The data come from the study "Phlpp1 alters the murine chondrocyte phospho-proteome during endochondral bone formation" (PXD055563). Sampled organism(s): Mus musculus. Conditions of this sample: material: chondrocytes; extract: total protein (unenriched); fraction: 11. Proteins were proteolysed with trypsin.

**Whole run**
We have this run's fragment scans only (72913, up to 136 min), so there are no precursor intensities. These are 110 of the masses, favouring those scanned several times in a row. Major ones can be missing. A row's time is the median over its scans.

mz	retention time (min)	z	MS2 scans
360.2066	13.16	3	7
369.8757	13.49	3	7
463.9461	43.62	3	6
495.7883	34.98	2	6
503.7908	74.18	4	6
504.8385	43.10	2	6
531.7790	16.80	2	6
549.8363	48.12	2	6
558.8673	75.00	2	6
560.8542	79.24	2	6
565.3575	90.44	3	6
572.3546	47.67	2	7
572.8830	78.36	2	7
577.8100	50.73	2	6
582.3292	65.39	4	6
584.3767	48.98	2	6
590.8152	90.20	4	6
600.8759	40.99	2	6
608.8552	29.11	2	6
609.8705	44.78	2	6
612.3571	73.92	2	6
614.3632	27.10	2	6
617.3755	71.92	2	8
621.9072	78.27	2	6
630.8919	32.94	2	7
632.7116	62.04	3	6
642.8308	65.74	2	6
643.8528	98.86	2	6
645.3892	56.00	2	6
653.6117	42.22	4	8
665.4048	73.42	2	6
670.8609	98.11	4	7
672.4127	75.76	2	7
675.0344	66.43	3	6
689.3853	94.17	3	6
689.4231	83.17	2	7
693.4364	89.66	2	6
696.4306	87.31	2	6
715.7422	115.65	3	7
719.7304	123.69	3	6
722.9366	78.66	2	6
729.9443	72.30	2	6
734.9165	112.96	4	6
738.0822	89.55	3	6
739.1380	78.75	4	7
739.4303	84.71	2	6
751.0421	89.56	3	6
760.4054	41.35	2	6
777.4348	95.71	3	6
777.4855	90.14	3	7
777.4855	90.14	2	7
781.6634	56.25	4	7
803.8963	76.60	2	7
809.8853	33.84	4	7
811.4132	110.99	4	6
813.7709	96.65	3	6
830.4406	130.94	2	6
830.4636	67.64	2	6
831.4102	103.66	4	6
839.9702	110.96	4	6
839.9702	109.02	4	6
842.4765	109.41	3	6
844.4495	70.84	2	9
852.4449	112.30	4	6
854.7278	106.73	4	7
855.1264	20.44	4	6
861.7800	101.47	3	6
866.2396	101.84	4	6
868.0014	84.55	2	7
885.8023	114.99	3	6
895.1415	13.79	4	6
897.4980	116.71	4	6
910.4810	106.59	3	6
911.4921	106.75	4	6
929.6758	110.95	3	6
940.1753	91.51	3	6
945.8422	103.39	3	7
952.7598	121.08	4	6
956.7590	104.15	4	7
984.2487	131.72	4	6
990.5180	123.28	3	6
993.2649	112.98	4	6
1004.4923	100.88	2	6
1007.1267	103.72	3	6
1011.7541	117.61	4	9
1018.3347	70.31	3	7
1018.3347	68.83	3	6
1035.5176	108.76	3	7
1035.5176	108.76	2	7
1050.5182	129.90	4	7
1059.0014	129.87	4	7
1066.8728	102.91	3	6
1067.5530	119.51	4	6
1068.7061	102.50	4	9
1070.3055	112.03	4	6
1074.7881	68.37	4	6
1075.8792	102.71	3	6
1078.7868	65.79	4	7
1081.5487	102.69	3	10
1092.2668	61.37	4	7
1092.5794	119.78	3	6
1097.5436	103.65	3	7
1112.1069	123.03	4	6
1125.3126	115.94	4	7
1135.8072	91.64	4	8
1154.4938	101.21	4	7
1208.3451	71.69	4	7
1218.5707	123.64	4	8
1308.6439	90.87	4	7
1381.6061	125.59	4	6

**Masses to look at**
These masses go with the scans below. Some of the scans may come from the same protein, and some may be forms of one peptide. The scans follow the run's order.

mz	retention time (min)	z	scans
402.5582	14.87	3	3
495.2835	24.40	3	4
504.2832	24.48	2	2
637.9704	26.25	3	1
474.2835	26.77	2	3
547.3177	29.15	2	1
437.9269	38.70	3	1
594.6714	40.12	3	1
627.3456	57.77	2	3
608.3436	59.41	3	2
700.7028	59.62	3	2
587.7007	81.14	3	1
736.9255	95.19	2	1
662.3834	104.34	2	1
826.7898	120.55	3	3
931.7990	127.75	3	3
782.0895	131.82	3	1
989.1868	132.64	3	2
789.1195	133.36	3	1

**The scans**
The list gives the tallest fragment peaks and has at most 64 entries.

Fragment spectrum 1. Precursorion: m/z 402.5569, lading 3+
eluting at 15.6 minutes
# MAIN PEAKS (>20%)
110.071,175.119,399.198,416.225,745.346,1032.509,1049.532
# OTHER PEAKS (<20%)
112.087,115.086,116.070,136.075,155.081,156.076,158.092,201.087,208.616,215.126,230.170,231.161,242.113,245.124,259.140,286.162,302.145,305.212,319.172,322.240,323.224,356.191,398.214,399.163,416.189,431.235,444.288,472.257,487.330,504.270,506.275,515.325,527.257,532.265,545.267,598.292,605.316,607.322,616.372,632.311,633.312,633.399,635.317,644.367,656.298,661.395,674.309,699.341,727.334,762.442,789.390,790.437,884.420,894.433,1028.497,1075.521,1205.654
Top candidate: [TMTpro]-RAEEPGSR (confidence 99%)
Ion assignments: 112.087 = imm. R-NH3, 155.081 = int PG, 158.092 = y_1-NH3+, 175.119 = y_1+, 201.087 = int AE, 208.616 = y_4++, 231.161 = b_1++, 242.113 = int PGS, 245.124 = y_2-NH3+, 302.145 = y_3-NH3+, 305.212 = whole tag, 319.172 = y_3+, 398.214 = y_4-H2O+, 399.198 = y_4-NH3+, 416.225 = y_4+, 515.325 = b_2-NH3+, 527.257 = y_5-H2O+, 545.267 = y_5+, 633.399 = a_3+, 644.367 = b_3-NH3+, 656.298 = y_6-H2O+, 661.395 = b_3+, 674.309 = y_6+, 727.334 = y_7-H2O+, 745.346 = y_7+, 762.442 = a_4+, 790.437 = b_4+, 1205.654 = p+

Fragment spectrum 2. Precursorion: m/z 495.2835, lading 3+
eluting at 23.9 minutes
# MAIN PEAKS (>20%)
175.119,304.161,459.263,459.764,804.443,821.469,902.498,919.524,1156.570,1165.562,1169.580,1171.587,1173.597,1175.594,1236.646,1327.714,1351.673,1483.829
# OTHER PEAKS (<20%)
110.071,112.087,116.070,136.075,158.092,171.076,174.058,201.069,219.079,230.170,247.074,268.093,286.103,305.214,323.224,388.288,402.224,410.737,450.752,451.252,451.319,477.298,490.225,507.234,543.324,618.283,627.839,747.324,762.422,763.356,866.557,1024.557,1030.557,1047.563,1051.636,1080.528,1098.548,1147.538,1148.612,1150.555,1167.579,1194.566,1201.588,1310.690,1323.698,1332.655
Top candidate: [TMTpro]-K[TMTpro]EQGEER (confidence 90%)
Ion assignments: 112.087 = imm. R-NH3, 158.092 = y_1-NH3+, 175.119 = y_1+, 304.161 = y_2+, 305.214 = whole tag, 490.225 = y_4+, 618.283 = y_5+, 747.324 = y_6+, 866.557 = b_2+, 1051.636 = b_4+, 1483.829 = p+

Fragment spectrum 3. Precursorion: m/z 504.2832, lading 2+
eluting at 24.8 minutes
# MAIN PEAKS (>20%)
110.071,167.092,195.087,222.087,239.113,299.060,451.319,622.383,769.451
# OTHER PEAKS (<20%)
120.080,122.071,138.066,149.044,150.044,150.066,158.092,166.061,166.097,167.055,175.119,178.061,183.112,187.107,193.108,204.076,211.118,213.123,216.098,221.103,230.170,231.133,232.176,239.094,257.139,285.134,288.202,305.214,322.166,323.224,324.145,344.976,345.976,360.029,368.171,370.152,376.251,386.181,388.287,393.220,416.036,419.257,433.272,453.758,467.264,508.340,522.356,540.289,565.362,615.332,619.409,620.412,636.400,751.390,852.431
Top candidate: THFGGGK[TMTpro] (confidence 99%)
Ion assignments: 110.071 = imm. H, 120.080 = imm. F, 211.118 = a_2+, 221.103 = b_2-H2O+, 239.113 = b_2+, 257.139 = int HF-CO, 285.134 = int HF, 305.214 = whole tag, 368.171 = b_3-H2O+, 386.181 = b_3+, 451.319 = y_1+, 453.758 = y_6++, 508.340 = y_2+, 565.362 = y_3+, 622.383 = y_4+, 769.451 = y_5+

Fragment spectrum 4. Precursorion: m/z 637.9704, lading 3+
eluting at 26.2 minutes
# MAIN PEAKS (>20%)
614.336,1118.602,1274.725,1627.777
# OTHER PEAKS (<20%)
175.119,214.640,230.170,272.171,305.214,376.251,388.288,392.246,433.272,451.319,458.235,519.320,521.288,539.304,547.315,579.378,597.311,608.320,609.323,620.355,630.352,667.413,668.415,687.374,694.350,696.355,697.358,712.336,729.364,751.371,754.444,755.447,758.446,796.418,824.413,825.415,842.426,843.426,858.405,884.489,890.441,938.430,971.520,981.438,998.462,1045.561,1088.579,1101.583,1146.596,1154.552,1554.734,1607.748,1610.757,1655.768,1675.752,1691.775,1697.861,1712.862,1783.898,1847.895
Top candidate: [TMTpro]-AGNM[Oxidation]GVGM[Oxidation]EDGERPR (confidence 99%)
Ion assignments: 175.119 = y_1+, 214.640 = y_3++, 272.171 = y_2+, 305.214 = whole tag, 376.251 = b_1+, 433.272 = b_2+, 519.320 = a_3+, 539.304 = y_4-H2O+, 547.315 = b_3+, 597.311 = y_5-NH3+, 614.336 = y_5+, 630.352 = b_4-CH4SO+, 687.374 = b_5-CH4SO+, 694.350 = b_4+, 712.336 = y_6-NH3+, 729.364 = y_6+, 751.371 = b_5+, 858.405 = y_7+, 890.441 = b_7-NH3+, 998.462 = y_9-CH4SO+, 1154.552 = y_11-CH4SO+

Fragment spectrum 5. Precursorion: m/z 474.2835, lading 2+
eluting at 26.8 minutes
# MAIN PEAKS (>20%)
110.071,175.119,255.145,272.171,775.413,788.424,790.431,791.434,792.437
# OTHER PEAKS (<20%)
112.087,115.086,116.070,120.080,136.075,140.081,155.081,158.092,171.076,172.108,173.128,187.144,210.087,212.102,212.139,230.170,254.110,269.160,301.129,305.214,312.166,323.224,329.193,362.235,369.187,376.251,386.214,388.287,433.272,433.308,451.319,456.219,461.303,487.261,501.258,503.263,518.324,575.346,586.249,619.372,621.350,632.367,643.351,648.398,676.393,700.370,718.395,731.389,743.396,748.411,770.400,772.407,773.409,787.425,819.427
Top candidate: [TMTpro]-GVGGTPR (confidence 98%)
Ion assignments: 112.087 = imm. R-NH3, 158.092 = y_1-NH3+, 175.119 = y_1+, 255.145 = y_2-NH3+, 272.171 = y_2+, 305.214 = whole tag, 362.235 = b_1+, 433.308 = a_2+, 461.303 = b_2+, 487.261 = y_5+, 518.324 = b_3+, 575.346 = b_4+, 648.398 = a_5+, 676.393 = b_5+

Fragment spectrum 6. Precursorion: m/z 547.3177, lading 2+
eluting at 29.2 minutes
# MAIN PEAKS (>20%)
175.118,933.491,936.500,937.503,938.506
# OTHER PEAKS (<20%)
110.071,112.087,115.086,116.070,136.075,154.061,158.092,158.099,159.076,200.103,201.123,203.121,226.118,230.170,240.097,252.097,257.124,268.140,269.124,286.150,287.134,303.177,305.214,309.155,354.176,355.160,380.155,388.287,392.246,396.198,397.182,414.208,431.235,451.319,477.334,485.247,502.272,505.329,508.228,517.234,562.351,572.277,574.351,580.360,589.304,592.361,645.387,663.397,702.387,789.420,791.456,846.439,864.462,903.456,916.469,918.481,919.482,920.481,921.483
Top candidate: [TMTpro]-SISAQQR (confidence 99%)
Ion assignments: 112.087 = imm. R-NH3, 158.092 = y_1-NH3+, 175.118 = y_1+, 269.124 = int SAQ-H2O, 286.150 = y_2-NH3+, 287.134 = int SAQ, 303.177 = y_2+, 305.214 = whole tag, 392.246 = b_1+, 414.208 = y_3-NH3+, 431.235 = y_3+, 477.334 = a_2+, 485.247 = y_4-NH3+, 502.272 = y_4+, 505.329 = b_2+, 572.277 = y_5-NH3+, 574.351 = b_3-H2O+, 589.304 = y_5+, 592.361 = b_3+, 645.387 = b_4-H2O+, 663.397 = b_4+, 702.387 = y_6+, 791.456 = b_5+

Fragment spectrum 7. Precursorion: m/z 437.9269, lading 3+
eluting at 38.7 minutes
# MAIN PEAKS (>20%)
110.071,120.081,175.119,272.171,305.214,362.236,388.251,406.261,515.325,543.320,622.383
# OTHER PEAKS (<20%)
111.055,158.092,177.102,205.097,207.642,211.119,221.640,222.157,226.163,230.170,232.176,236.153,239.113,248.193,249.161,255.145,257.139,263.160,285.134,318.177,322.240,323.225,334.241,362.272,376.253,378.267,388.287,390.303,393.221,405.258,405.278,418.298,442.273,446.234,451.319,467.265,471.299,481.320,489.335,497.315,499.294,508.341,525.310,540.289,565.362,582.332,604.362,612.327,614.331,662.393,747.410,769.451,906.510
Relative to scan 3, this peptide measures about 304.21 Da heavier. Shared peaks include that scan's y_1+, y_2+, y_3+, y_4+ and y_5+. Moved by the same mass: that scan's b_2+ to 543.320.
Top candidate: [TMTpro]-THFGGGK[TMTpro] (confidence 99%)
Ion assignments: 110.071 = imm. H, 120.081 = imm. F, 177.102 = int FG-CO, 205.097 = int FG, 226.163 = y_1++, 257.139 = int HF-CO, 263.160 = b_2-H2O++, 285.134 = int HF, 305.214 = whole tag, 378.267 = a_1+, 406.261 = b_1+, 451.319 = y_1+, 508.341 = y_2+, 515.325 = a_2+, 525.310 = b_2-H2O+, 543.320 = b_2+, 565.362 = y_3+, 622.383 = y_4+, 662.393 = a_3+, 747.410 = b_4+, 769.451 = y_5+, 906.510 = y_6+

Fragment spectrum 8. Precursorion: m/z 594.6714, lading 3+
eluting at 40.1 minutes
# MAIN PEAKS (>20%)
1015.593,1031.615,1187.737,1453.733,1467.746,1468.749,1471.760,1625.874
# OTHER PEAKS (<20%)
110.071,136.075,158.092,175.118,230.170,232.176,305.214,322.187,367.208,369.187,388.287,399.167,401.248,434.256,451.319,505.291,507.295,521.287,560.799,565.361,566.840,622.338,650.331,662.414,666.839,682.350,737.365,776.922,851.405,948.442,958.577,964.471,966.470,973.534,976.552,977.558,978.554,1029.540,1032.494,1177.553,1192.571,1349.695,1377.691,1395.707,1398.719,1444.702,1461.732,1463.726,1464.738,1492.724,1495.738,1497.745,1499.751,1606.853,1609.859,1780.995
Top candidate: [TMTpro]-ESESGGLRPNK[TMTpro] (confidence 90%)
Ion assignments: 305.214 = whole tag, 401.248 = y_4-NH3++, 434.256 = b_1+, 451.319 = y_1+, 521.287 = b_2+, 560.799 = b_8++, 565.361 = y_2+, 566.840 = y_8++, 622.338 = a_3+, 650.331 = b_3+, 662.414 = y_3+, 737.365 = b_4+, 851.405 = b_6+

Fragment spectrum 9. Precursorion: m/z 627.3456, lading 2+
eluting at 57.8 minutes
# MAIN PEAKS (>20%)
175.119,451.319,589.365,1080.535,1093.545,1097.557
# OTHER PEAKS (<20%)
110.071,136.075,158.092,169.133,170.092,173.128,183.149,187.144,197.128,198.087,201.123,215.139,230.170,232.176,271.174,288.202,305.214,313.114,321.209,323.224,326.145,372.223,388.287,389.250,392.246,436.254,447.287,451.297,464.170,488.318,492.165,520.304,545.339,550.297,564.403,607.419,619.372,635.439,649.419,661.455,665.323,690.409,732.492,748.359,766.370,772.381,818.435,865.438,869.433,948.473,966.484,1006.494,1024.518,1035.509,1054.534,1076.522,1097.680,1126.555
Top candidate: [TMTpro]-MNDTVTIR (confidence 60%) or [TMTpro]-MNDTVTLR (confidence 40%)
The I/L forms fit the peaks equally well.
Ion assignments, assuming the first: 158.092 = y_1-NH3+, 175.119 = y_1+, 271.174 = y_2-NH3+, 288.202 = y_2+, 305.214 = whole tag, 372.223 = y_3-NH3+, 389.250 = y_3+, 436.254 = b_1+, 488.318 = y_4+, 550.297 = b_2+, 589.365 = y_5+, 665.323 = b_3+, 748.359 = b_4-H2O+, 766.370 = b_4+, 818.435 = y_7+, 865.438 = b_5+, 948.473 = b_6-H2O+, 966.484 = b_6+

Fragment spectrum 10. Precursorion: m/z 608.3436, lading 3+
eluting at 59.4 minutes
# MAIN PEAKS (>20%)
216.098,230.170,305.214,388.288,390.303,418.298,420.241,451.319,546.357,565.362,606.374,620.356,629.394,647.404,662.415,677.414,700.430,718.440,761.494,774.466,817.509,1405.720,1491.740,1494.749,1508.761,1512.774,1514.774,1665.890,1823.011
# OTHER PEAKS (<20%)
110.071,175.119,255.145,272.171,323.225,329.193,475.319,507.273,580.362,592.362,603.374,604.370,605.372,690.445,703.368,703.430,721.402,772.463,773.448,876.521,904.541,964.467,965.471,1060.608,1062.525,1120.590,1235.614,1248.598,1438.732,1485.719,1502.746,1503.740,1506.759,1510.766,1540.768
Top candidate: [TMTpro]-IGIDEDDK[TMTpro]GPR (confidence 99%)
Ion assignments: 175.119 = y_1+, 255.145 = y_2-NH3+, 272.171 = y_2+, 305.214 = whole tag, 329.193 = y_3+, 390.303 = a_1+, 418.298 = b_1+, 475.319 = b_2+, 703.368 = y_10++, 703.430 = b_4+, 761.494 = y_4+, 876.521 = y_5+, 1062.525 = b_7+, 1120.590 = y_7+, 1235.614 = y_8+, 1405.720 = y_10+, 1823.011 = p+
Probable second peptide in the scan: [TMTpro]-LQTAVSQQPNK[TMTpro] (3+), giving 451.319 = y_1+, 546.357 = b_2+, 565.362 = y_2+, 647.404 = b_3+, 662.415 = y_3+, 718.440 = b_4+, 817.509 = b_5+, 904.541 = b_6+

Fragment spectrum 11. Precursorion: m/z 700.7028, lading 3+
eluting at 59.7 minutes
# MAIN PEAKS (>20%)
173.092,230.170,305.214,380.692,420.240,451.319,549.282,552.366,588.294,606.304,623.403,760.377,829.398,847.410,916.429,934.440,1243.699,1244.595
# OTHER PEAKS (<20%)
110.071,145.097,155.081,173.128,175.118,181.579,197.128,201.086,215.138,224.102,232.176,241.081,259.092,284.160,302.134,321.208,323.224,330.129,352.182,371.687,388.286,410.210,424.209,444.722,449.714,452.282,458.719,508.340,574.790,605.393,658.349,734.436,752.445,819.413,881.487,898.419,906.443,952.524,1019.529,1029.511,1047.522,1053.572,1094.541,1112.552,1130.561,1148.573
Top candidate: [TMTpro]-DEGPGSSITAEEATK[TMTpro] (confidence 99%)
Ion assignments: 145.097 = int TA-CO, 155.081 = int GP, 173.092 = int TA, 197.128 = int IT-H2O, 201.086 = int AE, 215.138 = int IT, 241.081 = int EE-H2O, 259.092 = int EE, 302.134 = int TAE, 305.214 = whole tag, 330.129 = int AEE, 420.240 = b_1+, 451.319 = y_1+, 549.282 = b_2+, 552.366 = y_2+, 588.294 = b_3-H2O+, 605.393 = y_3-H2O+, 606.304 = b_3+, 623.403 = y_3+, 734.436 = y_4-H2O+, 752.445 = y_4+, 760.377 = b_5+, 819.413 = a_6+, 829.398 = b_6-H2O+, 847.410 = b_6+, 881.487 = y_5+, 906.443 = a_7+, 916.429 = b_7-H2O+, 934.440 = b_7+, 952.524 = y_6+, 1019.529 = a_8+, 1029.511 = b_8-H2O+, 1047.522 = b_8+, 1053.572 = y_7+, 1130.561 = b_9-H2O+, 1148.573 = b_9+

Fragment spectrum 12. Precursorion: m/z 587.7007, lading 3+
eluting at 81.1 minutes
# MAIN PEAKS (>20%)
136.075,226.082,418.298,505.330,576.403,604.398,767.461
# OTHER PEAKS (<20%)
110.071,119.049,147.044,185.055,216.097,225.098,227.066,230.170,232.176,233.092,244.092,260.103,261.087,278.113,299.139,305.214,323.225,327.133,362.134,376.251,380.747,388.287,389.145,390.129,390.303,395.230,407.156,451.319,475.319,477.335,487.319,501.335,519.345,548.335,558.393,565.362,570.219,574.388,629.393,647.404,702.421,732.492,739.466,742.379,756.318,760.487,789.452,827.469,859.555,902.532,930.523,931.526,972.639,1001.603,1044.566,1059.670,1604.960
Top candidate: [TMTpro]-ITQLVLSHNK[TMTpro] (confidence 99%)
Ion assignments: 110.071 = imm. H, 305.214 = whole tag, 390.303 = a_1+, 395.230 = y_4++, 418.298 = b_1+, 451.319 = y_1+, 501.335 = b_2-H2O+, 519.345 = b_2+, 548.335 = y_2-NH3+, 565.362 = y_2+, 629.393 = b_3-H2O+, 647.404 = b_3+, 702.421 = y_3+, 732.492 = a_4+, 760.487 = b_4+, 789.452 = y_4+, 859.555 = b_5+, 902.532 = y_5+, 972.639 = b_6+, 1001.603 = y_6+, 1059.670 = b_7+

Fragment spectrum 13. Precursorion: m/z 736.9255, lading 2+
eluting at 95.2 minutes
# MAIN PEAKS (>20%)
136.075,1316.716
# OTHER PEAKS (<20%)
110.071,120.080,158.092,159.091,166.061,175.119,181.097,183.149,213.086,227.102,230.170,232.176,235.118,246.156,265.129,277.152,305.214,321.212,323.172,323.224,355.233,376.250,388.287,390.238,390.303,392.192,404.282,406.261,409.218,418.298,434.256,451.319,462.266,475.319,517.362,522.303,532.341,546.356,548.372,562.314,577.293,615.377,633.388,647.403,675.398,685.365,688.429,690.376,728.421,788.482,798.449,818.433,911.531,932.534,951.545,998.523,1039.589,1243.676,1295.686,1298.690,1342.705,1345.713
Top candidate: [TMTpro]-EQLLYLYAR (confidence 99%)
Ion assignments: 136.075 = imm. Y, 158.092 = y_1-NH3+, 175.119 = y_1+, 246.156 = y_2+, 305.214 = whole tag, 355.233 = int QLL, 390.238 = int LLY, 392.192 = y_3-NH3+, 406.261 = a_1+, 409.218 = y_3+, 434.256 = b_1+, 522.303 = y_4+, 562.314 = b_2+, 647.403 = a_3+, 675.398 = b_3+, 685.365 = y_5+, 788.482 = b_4+, 798.449 = y_6+, 911.531 = y_7+, 951.545 = b_5+, 1039.589 = y_8+

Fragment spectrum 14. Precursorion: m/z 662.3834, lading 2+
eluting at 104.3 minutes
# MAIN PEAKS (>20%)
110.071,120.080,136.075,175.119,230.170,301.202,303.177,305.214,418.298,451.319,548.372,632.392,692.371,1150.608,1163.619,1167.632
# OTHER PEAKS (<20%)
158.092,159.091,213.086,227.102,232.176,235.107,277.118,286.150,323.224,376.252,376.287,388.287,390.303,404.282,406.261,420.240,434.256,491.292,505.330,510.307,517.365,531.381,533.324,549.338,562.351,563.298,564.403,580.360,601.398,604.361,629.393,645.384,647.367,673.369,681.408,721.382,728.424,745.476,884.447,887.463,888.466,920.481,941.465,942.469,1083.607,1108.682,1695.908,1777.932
Top candidate: [TMTpro]-VLDIFEQR (confidence 99%)
Ion assignments: 120.080 = imm. F, 158.092 = y_1-NH3+, 175.119 = y_1+, 286.150 = y_2-NH3+, 303.177 = y_2+, 305.214 = whole tag, 376.287 = a_1+, 404.282 = b_1+, 517.365 = b_2+, 632.392 = b_3+, 692.371 = y_5+, 745.476 = b_4+, 920.481 = y_7+

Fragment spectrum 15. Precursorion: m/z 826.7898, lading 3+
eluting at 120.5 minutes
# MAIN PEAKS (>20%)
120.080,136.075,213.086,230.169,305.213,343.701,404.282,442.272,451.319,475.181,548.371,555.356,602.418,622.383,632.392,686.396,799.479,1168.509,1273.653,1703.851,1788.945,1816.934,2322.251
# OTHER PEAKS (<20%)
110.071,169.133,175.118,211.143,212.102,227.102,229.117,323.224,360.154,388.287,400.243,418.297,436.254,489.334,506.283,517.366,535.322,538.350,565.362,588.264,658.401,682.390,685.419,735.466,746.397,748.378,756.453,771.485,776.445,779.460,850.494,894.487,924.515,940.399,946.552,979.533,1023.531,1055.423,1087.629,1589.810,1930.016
Top candidate: [TMTpro]-HLMLPDFDLLEDIGNK[TMTpro] (confidence 99%)
Ion assignments: 110.071 = imm. H, 120.080 = imm. F, 211.143 = int LP, 213.086 = int PD, 229.117 = int DL, 305.213 = whole tag, 343.701 = b_3++, 360.154 = int PDF, 400.243 = b_4++, 442.272 = b_1+, 451.319 = y_1+, 475.181 = int PDFD, 506.283 = b_6++, 555.356 = b_2+, 565.362 = y_2+, 588.264 = int PDFDL, 622.383 = y_3+, 658.401 = a_3+, 686.396 = b_3+, 735.466 = y_4+, 771.485 = a_4+, 799.479 = b_4+, 850.494 = y_5+, 979.533 = y_6+, 1273.653 = b_8+

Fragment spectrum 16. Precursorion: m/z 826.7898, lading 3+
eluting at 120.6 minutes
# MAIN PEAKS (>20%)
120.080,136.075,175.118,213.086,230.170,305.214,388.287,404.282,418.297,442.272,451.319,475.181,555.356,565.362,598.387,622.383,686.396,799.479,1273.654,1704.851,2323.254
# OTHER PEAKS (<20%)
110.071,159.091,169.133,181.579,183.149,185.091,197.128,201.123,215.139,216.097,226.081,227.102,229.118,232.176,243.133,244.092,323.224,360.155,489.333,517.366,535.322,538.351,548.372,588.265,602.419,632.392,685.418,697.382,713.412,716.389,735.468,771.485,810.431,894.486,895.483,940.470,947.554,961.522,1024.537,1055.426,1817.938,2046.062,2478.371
Same precursor as scan 15 and at about the same time. The peaks in common include scan 15's b_2+, b_3+, b_4+, b_8+, y_1+, y_2+, y_3+ and y_4+.
Top candidate: [TMTpro]-HLMLPDFDLLEDIGNK[TMTpro] (confidence 99%)
Ion assignments: 110.071 = imm. H, 120.080 = imm. F, 305.214 = whole tag, 360.155 = int PDF, 442.272 = b_1+, 451.319 = y_1+, 475.181 = int PDFD, 555.356 = b_2+, 565.362 = y_2+, 588.265 = int PDFDL, 622.383 = y_3+, 686.396 = b_3+, 735.468 = y_4+, 771.485 = a_4+, 799.479 = b_4+, 961.522 = y_6-H2O+, 1273.654 = b_8+

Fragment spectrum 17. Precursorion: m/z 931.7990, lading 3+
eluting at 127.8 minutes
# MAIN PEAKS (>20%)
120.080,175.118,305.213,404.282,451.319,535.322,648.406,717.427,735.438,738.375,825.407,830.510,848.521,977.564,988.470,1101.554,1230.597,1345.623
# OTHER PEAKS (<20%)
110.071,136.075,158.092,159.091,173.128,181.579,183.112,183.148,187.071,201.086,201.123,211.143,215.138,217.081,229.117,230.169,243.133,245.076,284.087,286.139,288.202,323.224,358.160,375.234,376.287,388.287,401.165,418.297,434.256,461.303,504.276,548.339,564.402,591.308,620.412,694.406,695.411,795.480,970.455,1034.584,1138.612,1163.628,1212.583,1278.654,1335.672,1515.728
Top candidate: [TMTpro]-VMLSLEGEDGLDEIYSFSESLR (confidence 99%)
Ion assignments: 120.080 = imm. F, 136.075 = imm. Y, 158.092 = y_1-NH3+, 173.128 = int LS-CO, 175.118 = y_1+, 183.112 = int LS-H2O, 187.071 = int EG, 201.123 = int LS, 215.138 = int LE-CO, 217.081 = int SE, 229.117 = int LD, 243.133 = int LE, 245.076 = int ED, 286.139 = int DGL, 288.202 = y_2+, 305.213 = whole tag, 358.160 = int LDE, 375.234 = y_3+, 376.287 = a_1+, 401.165 = int DGLD, 404.282 = b_1+, 504.276 = y_4+, 535.322 = b_2+, 591.308 = y_5+, 620.412 = a_3+, 648.406 = b_3+, 717.427 = b_4-H2O+, 735.438 = b_4+, 738.375 = y_6+, 825.407 = y_7+, 830.510 = b_5-H2O+, 848.521 = b_5+, 970.455 = y_8-H2O+, 977.564 = b_6+, 988.470 = y_8+, 1034.584 = b_7+, 1101.554 = y_9+, 1163.628 = b_8+, 1212.583 = y_10-H2O+, 1230.597 = y_10+, 1278.654 = b_9+, 1335.672 = b_10+, 1345.623 = y_11+, 1515.728 = y_13+

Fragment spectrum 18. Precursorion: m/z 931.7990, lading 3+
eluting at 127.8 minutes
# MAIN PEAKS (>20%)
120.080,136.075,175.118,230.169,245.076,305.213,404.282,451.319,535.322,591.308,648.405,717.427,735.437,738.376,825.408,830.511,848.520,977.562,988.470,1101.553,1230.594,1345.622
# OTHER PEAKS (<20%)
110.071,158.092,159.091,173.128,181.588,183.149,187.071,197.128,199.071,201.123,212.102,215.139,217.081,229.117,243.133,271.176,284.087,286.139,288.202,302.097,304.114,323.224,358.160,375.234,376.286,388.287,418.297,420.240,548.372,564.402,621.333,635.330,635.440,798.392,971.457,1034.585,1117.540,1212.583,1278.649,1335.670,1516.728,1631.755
The same precursor as scan 17 and at about the same time. Shared peaks include scan 17's y_3+, y_5+, y_6+, y_7+, y_8+, y_9+, y_10+ and y_11+.
Top candidate: [TMTpro]-VMLSLEGEDGLDEIYSFSESLR (confidence 99%)
Ion assignments: 120.080 = imm. F, 136.075 = imm. Y, 158.092 = y_1-NH3+, 173.128 = int LS-CO, 175.118 = y_1+, 187.071 = int EG, 199.071 = int SE-H2O, 201.123 = int LS, 215.139 = int LE-CO, 217.081 = int SE, 229.117 = int LD, 243.133 = int LE, 245.076 = int ED, 271.176 = y_2-NH3+, 284.087 = int GED-H2O, 286.139 = int DGL, 288.202 = y_2+, 302.097 = int GED, 304.114 = int SES, 305.213 = whole tag, 358.160 = int LDE, 375.234 = y_3+, 376.286 = a_1+, 404.282 = b_1+, 535.322 = b_2+, 591.308 = y_5+, 648.405 = b_3+, 717.427 = b_4-H2O+, 735.437 = b_4+, 738.376 = y_6+, 825.408 = y_7+, 830.511 = b_5-H2O+, 848.520 = b_5+, 977.562 = b_6+, 988.470 = y_8+, 1034.585 = b_7+, 1101.553 = y_9+, 1212.583 = y_10-H2O+, 1230.594 = y_10+, 1278.649 = b_9+, 1335.670 = b_10+, 1345.622 = y_11+

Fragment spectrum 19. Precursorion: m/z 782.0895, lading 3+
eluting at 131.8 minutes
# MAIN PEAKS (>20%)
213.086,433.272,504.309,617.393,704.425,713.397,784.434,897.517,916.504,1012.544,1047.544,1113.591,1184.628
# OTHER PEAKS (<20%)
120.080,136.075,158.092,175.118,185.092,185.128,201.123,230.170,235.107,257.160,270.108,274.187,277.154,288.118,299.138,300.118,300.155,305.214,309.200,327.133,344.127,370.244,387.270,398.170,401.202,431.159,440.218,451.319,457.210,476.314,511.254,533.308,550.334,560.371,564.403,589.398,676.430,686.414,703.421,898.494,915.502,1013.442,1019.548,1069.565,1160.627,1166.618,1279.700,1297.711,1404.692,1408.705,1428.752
Top candidate: [TMTpro]-QALSPDMLATDLAYYLVR (confidence 99%)
Ion assignments: 136.075 = imm. Y, 158.092 = y_1-NH3+, 175.118 = y_1+, 185.092 = int SP, 185.128 = int AL, 201.123 = int LS, 213.086 = int PD, 235.107 = int AY, 257.160 = y_2-NH3+, 270.108 = int ATD-H2O, 274.187 = y_2+, 277.154 = int YL, 288.118 = int ATD, 299.138 = int YY-CO, 300.118 = int SPD, 300.155 = int DLA, 305.214 = whole tag, 327.133 = int YY, 344.127 = int PDM, 370.244 = y_3-NH3+, 387.270 = y_3+, 398.170 = int AYY, 401.202 = int LATD, 431.159 = int SPDM, 433.272 = b_1+, 440.218 = int YYL, 457.210 = int PDML, 476.314 = a_2+, 504.309 = b_2+, 511.254 = int LAYY, 533.308 = y_4-NH3+, 550.334 = y_4+, 589.398 = a_3+, 617.393 = b_3+, 676.430 = a_4+, 686.414 = b_4-H2O+, 704.425 = b_4+, 713.397 = y_5+, 784.434 = y_6+, 897.517 = y_7+, 898.494 = b_6-H2O+, 916.504 = b_6+, 1012.544 = y_8+, 1019.548 = a_7+, 1047.544 = b_7+, 1113.591 = y_9+, 1160.627 = b_8+, 1166.618 = y_10-H2O+, 1184.628 = y_10+, 1279.700 = y_11-H2O+, 1297.711 = y_11+, 1428.752 = y_12+

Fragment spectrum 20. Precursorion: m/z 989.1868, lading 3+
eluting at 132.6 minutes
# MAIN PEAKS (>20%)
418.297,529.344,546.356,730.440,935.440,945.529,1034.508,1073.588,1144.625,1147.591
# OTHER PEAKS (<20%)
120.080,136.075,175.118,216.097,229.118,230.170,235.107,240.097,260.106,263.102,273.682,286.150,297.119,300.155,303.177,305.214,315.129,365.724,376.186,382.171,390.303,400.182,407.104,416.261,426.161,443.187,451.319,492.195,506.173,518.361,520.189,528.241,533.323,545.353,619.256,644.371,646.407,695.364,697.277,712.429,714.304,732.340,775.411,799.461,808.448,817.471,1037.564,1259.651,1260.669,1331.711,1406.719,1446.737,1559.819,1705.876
Top candidate: [TMTpro]-IQPSSQQADFLDALIVC[Carbamidomethyl]MDLIQR (confidence 99%)
Ion assignments: 120.080 = imm. F, 175.118 = y_1+, 216.097 = int SQ, 229.118 = int LD, 235.107 = int DF-CO, 260.106 = int VC[Carbamidomethyl], 263.102 = int DF, 286.150 = y_2-NH3+, 300.155 = int LDA, 303.177 = y_2+, 305.214 = whole tag, 315.129 = int QAD, 376.186 = int DFL, 390.303 = a_1+, 400.182 = int QPSS, 407.104 = int C[Carbamidomethyl]MD, 416.261 = y_3+, 418.297 = b_1+, 443.187 = int QQAD, 506.173 = int VC[Carbamidomethyl]MD, 518.361 = a_2+, 520.189 = int C[Carbamidomethyl]MDL, 528.241 = int PSSQQ, 529.344 = y_4+, 546.356 = b_2+, 644.371 = y_5+, 712.429 = b_4-H2O+, 730.440 = b_4+, 775.411 = y_6+, 799.461 = b_5-H2O+, 817.471 = b_5+, 935.440 = y_7+, 945.529 = b_6+, 1034.508 = y_8+, 1073.588 = b_7+, 1144.625 = b_8+, 1147.591 = y_9+, 1259.651 = b_9+, 1260.669 = y_10+, 1331.711 = y_11+, 1406.719 = b_10+, 1446.737 = y_12+, 1559.819 = y_13+, 1705.876 = b_13+

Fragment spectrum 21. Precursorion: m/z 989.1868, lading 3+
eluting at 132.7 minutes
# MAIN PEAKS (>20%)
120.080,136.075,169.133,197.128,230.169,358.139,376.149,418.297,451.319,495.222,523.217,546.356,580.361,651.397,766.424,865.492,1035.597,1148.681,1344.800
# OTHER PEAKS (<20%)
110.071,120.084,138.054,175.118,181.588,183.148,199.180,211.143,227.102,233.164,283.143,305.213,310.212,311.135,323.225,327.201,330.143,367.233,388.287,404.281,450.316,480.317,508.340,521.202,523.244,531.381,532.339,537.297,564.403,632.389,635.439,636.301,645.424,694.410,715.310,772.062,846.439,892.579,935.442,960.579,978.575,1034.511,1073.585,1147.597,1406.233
Same precursor as scan 20 and at about the same time. Recurring here: scan 20's b_1+, b_2+, b_7+, y_1+, y_7+, y_8+ and y_9+.
Top candidate: [TMTpro]-IQPSSQQADFLDALIVC[Carbamidomethyl]MDLIQR (confidence 90%)
Ion assignments: 120.080 = imm. F, 175.118 = y_1+, 305.213 = whole tag, 418.297 = b_1+, 546.356 = b_2+, 935.442 = y_7+, 1034.511 = y_8+, 1073.585 = b_7+, 1147.597 = y_9+

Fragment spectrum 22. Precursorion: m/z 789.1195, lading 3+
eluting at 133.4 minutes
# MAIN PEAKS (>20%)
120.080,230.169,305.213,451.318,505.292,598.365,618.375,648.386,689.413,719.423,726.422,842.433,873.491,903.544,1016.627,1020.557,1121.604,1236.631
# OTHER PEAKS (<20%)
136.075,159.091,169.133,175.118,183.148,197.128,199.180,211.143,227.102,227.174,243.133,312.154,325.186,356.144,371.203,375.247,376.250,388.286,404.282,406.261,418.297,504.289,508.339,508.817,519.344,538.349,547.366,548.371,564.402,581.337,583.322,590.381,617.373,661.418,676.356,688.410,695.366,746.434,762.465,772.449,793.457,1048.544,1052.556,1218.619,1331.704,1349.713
Top candidate: [TMTpro]-TLEAALLLDTFFQPLNVR (confidence 99%)
Ion assignments: 120.080 = imm. F, 175.118 = y_1+, 183.148 = int PL-CO, 199.180 = int LL-CO, 211.143 = int PL, 227.174 = int LL, 243.133 = int LE, 305.213 = whole tag, 325.186 = int PLN, 371.203 = y_3-NH3+, 406.261 = b_1+, 519.344 = b_2+, 581.337 = y_5-NH3+, 598.365 = y_5+, 648.386 = b_3+, 719.423 = b_4+, 726.422 = y_6+, 772.449 = b_5-H2O+, 873.491 = y_7+, 903.544 = b_6+, 1016.627 = b_7+, 1020.557 = y_8+, 1121.604 = y_9+, 1218.619 = y_10-H2O+, 1236.631 = y_10+, 1331.704 = y_11-H2O+, 1349.713 = y_11+

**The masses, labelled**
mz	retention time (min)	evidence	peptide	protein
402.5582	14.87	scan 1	[TMTpro]-RAEEPGSR	Prrc2a
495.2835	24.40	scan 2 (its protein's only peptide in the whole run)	[TMTpro]-K[TMTpro]EQGEER	Krcc1 (rests on one peptide)
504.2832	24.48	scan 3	THFGGGK[TMTpro]	Rps24
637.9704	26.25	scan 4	[TMTpro]-AGNM[Oxidation]GVGM[Oxidation]EDGERPR	Prrc2a
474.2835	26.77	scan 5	[TMTpro]-GVGGTPR	Prrc2a
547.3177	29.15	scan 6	[TMTpro]-SISAQQR	Arhgef40
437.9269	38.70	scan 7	[TMTpro]-THFGGGK[TMTpro]	Rps24
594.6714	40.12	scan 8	[TMTpro]-ESESGGLRPNK[TMTpro]	Med8
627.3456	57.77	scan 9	[TMTpro]-MNDTVTIR (I or L uncertain)	Rps24
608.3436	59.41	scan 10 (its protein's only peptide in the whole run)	[TMTpro]-IGIDEDDK[TMTpro]GPR	Brd2 (rests on one peptide)
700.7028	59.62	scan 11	[TMTpro]-DEGPGSSITAEEATK[TMTpro]	Xrcc5
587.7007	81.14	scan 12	[TMTpro]-ITQLVLSHNK[TMTpro]	Rsu1
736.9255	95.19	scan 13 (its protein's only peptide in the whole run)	[TMTpro]-EQLLYLYAR	Acbd6 (rests on one peptide)
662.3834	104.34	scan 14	[TMTpro]-VLDIFEQR	Arhgef40
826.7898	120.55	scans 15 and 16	[TMTpro]-HLMLPDFDLLEDIGNK[TMTpro]	Xrcc5
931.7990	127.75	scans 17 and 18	[TMTpro]-VMLSLEGEDGLDEIYSFSESLR	Xrcc5
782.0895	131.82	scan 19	[TMTpro]-QALSPDMLATDLAYYLVR	Asl
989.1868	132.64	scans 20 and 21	[TMTpro]-IQPSSQQADFLDALIVC[Carbamidomethyl]MDLIQR	Xrcc5
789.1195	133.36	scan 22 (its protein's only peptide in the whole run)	[TMTpro]-TLEAALLLDTFFQPLNVR	Adam15 (rests on one peptide)

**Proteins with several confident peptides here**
- Scans 1, 4 and 5: 3 peptides of Protein PRRC2A (Prrc2a, Q7TSC1). These scans cover residues 1222-1236, 1538-1544 and 2140-2147 of its 2158 residues.
- Scans 3, 7 and 9: 2 peptides of Small ribosomal subunit protein eS24 (Rps24, P62849). These scans cover residues 1-8 and 62-68 of its 133 residues.
- Scans 6 and 14: 2 peptides of Rho guanine nucleotide exchange factor 40 (Arhgef40, Q3UPH7). These scans cover residues 851-858 and 1080-1086 of its 1517 residues.
- Scans 11, 15, 16, 17, 18, 20 and 21: 4 peptides of X-ray repair cross-complementing protein 5 (Xrcc5, P27641). These scans cover residues 82-120, 211-232 and 690-704 of its 732 residues.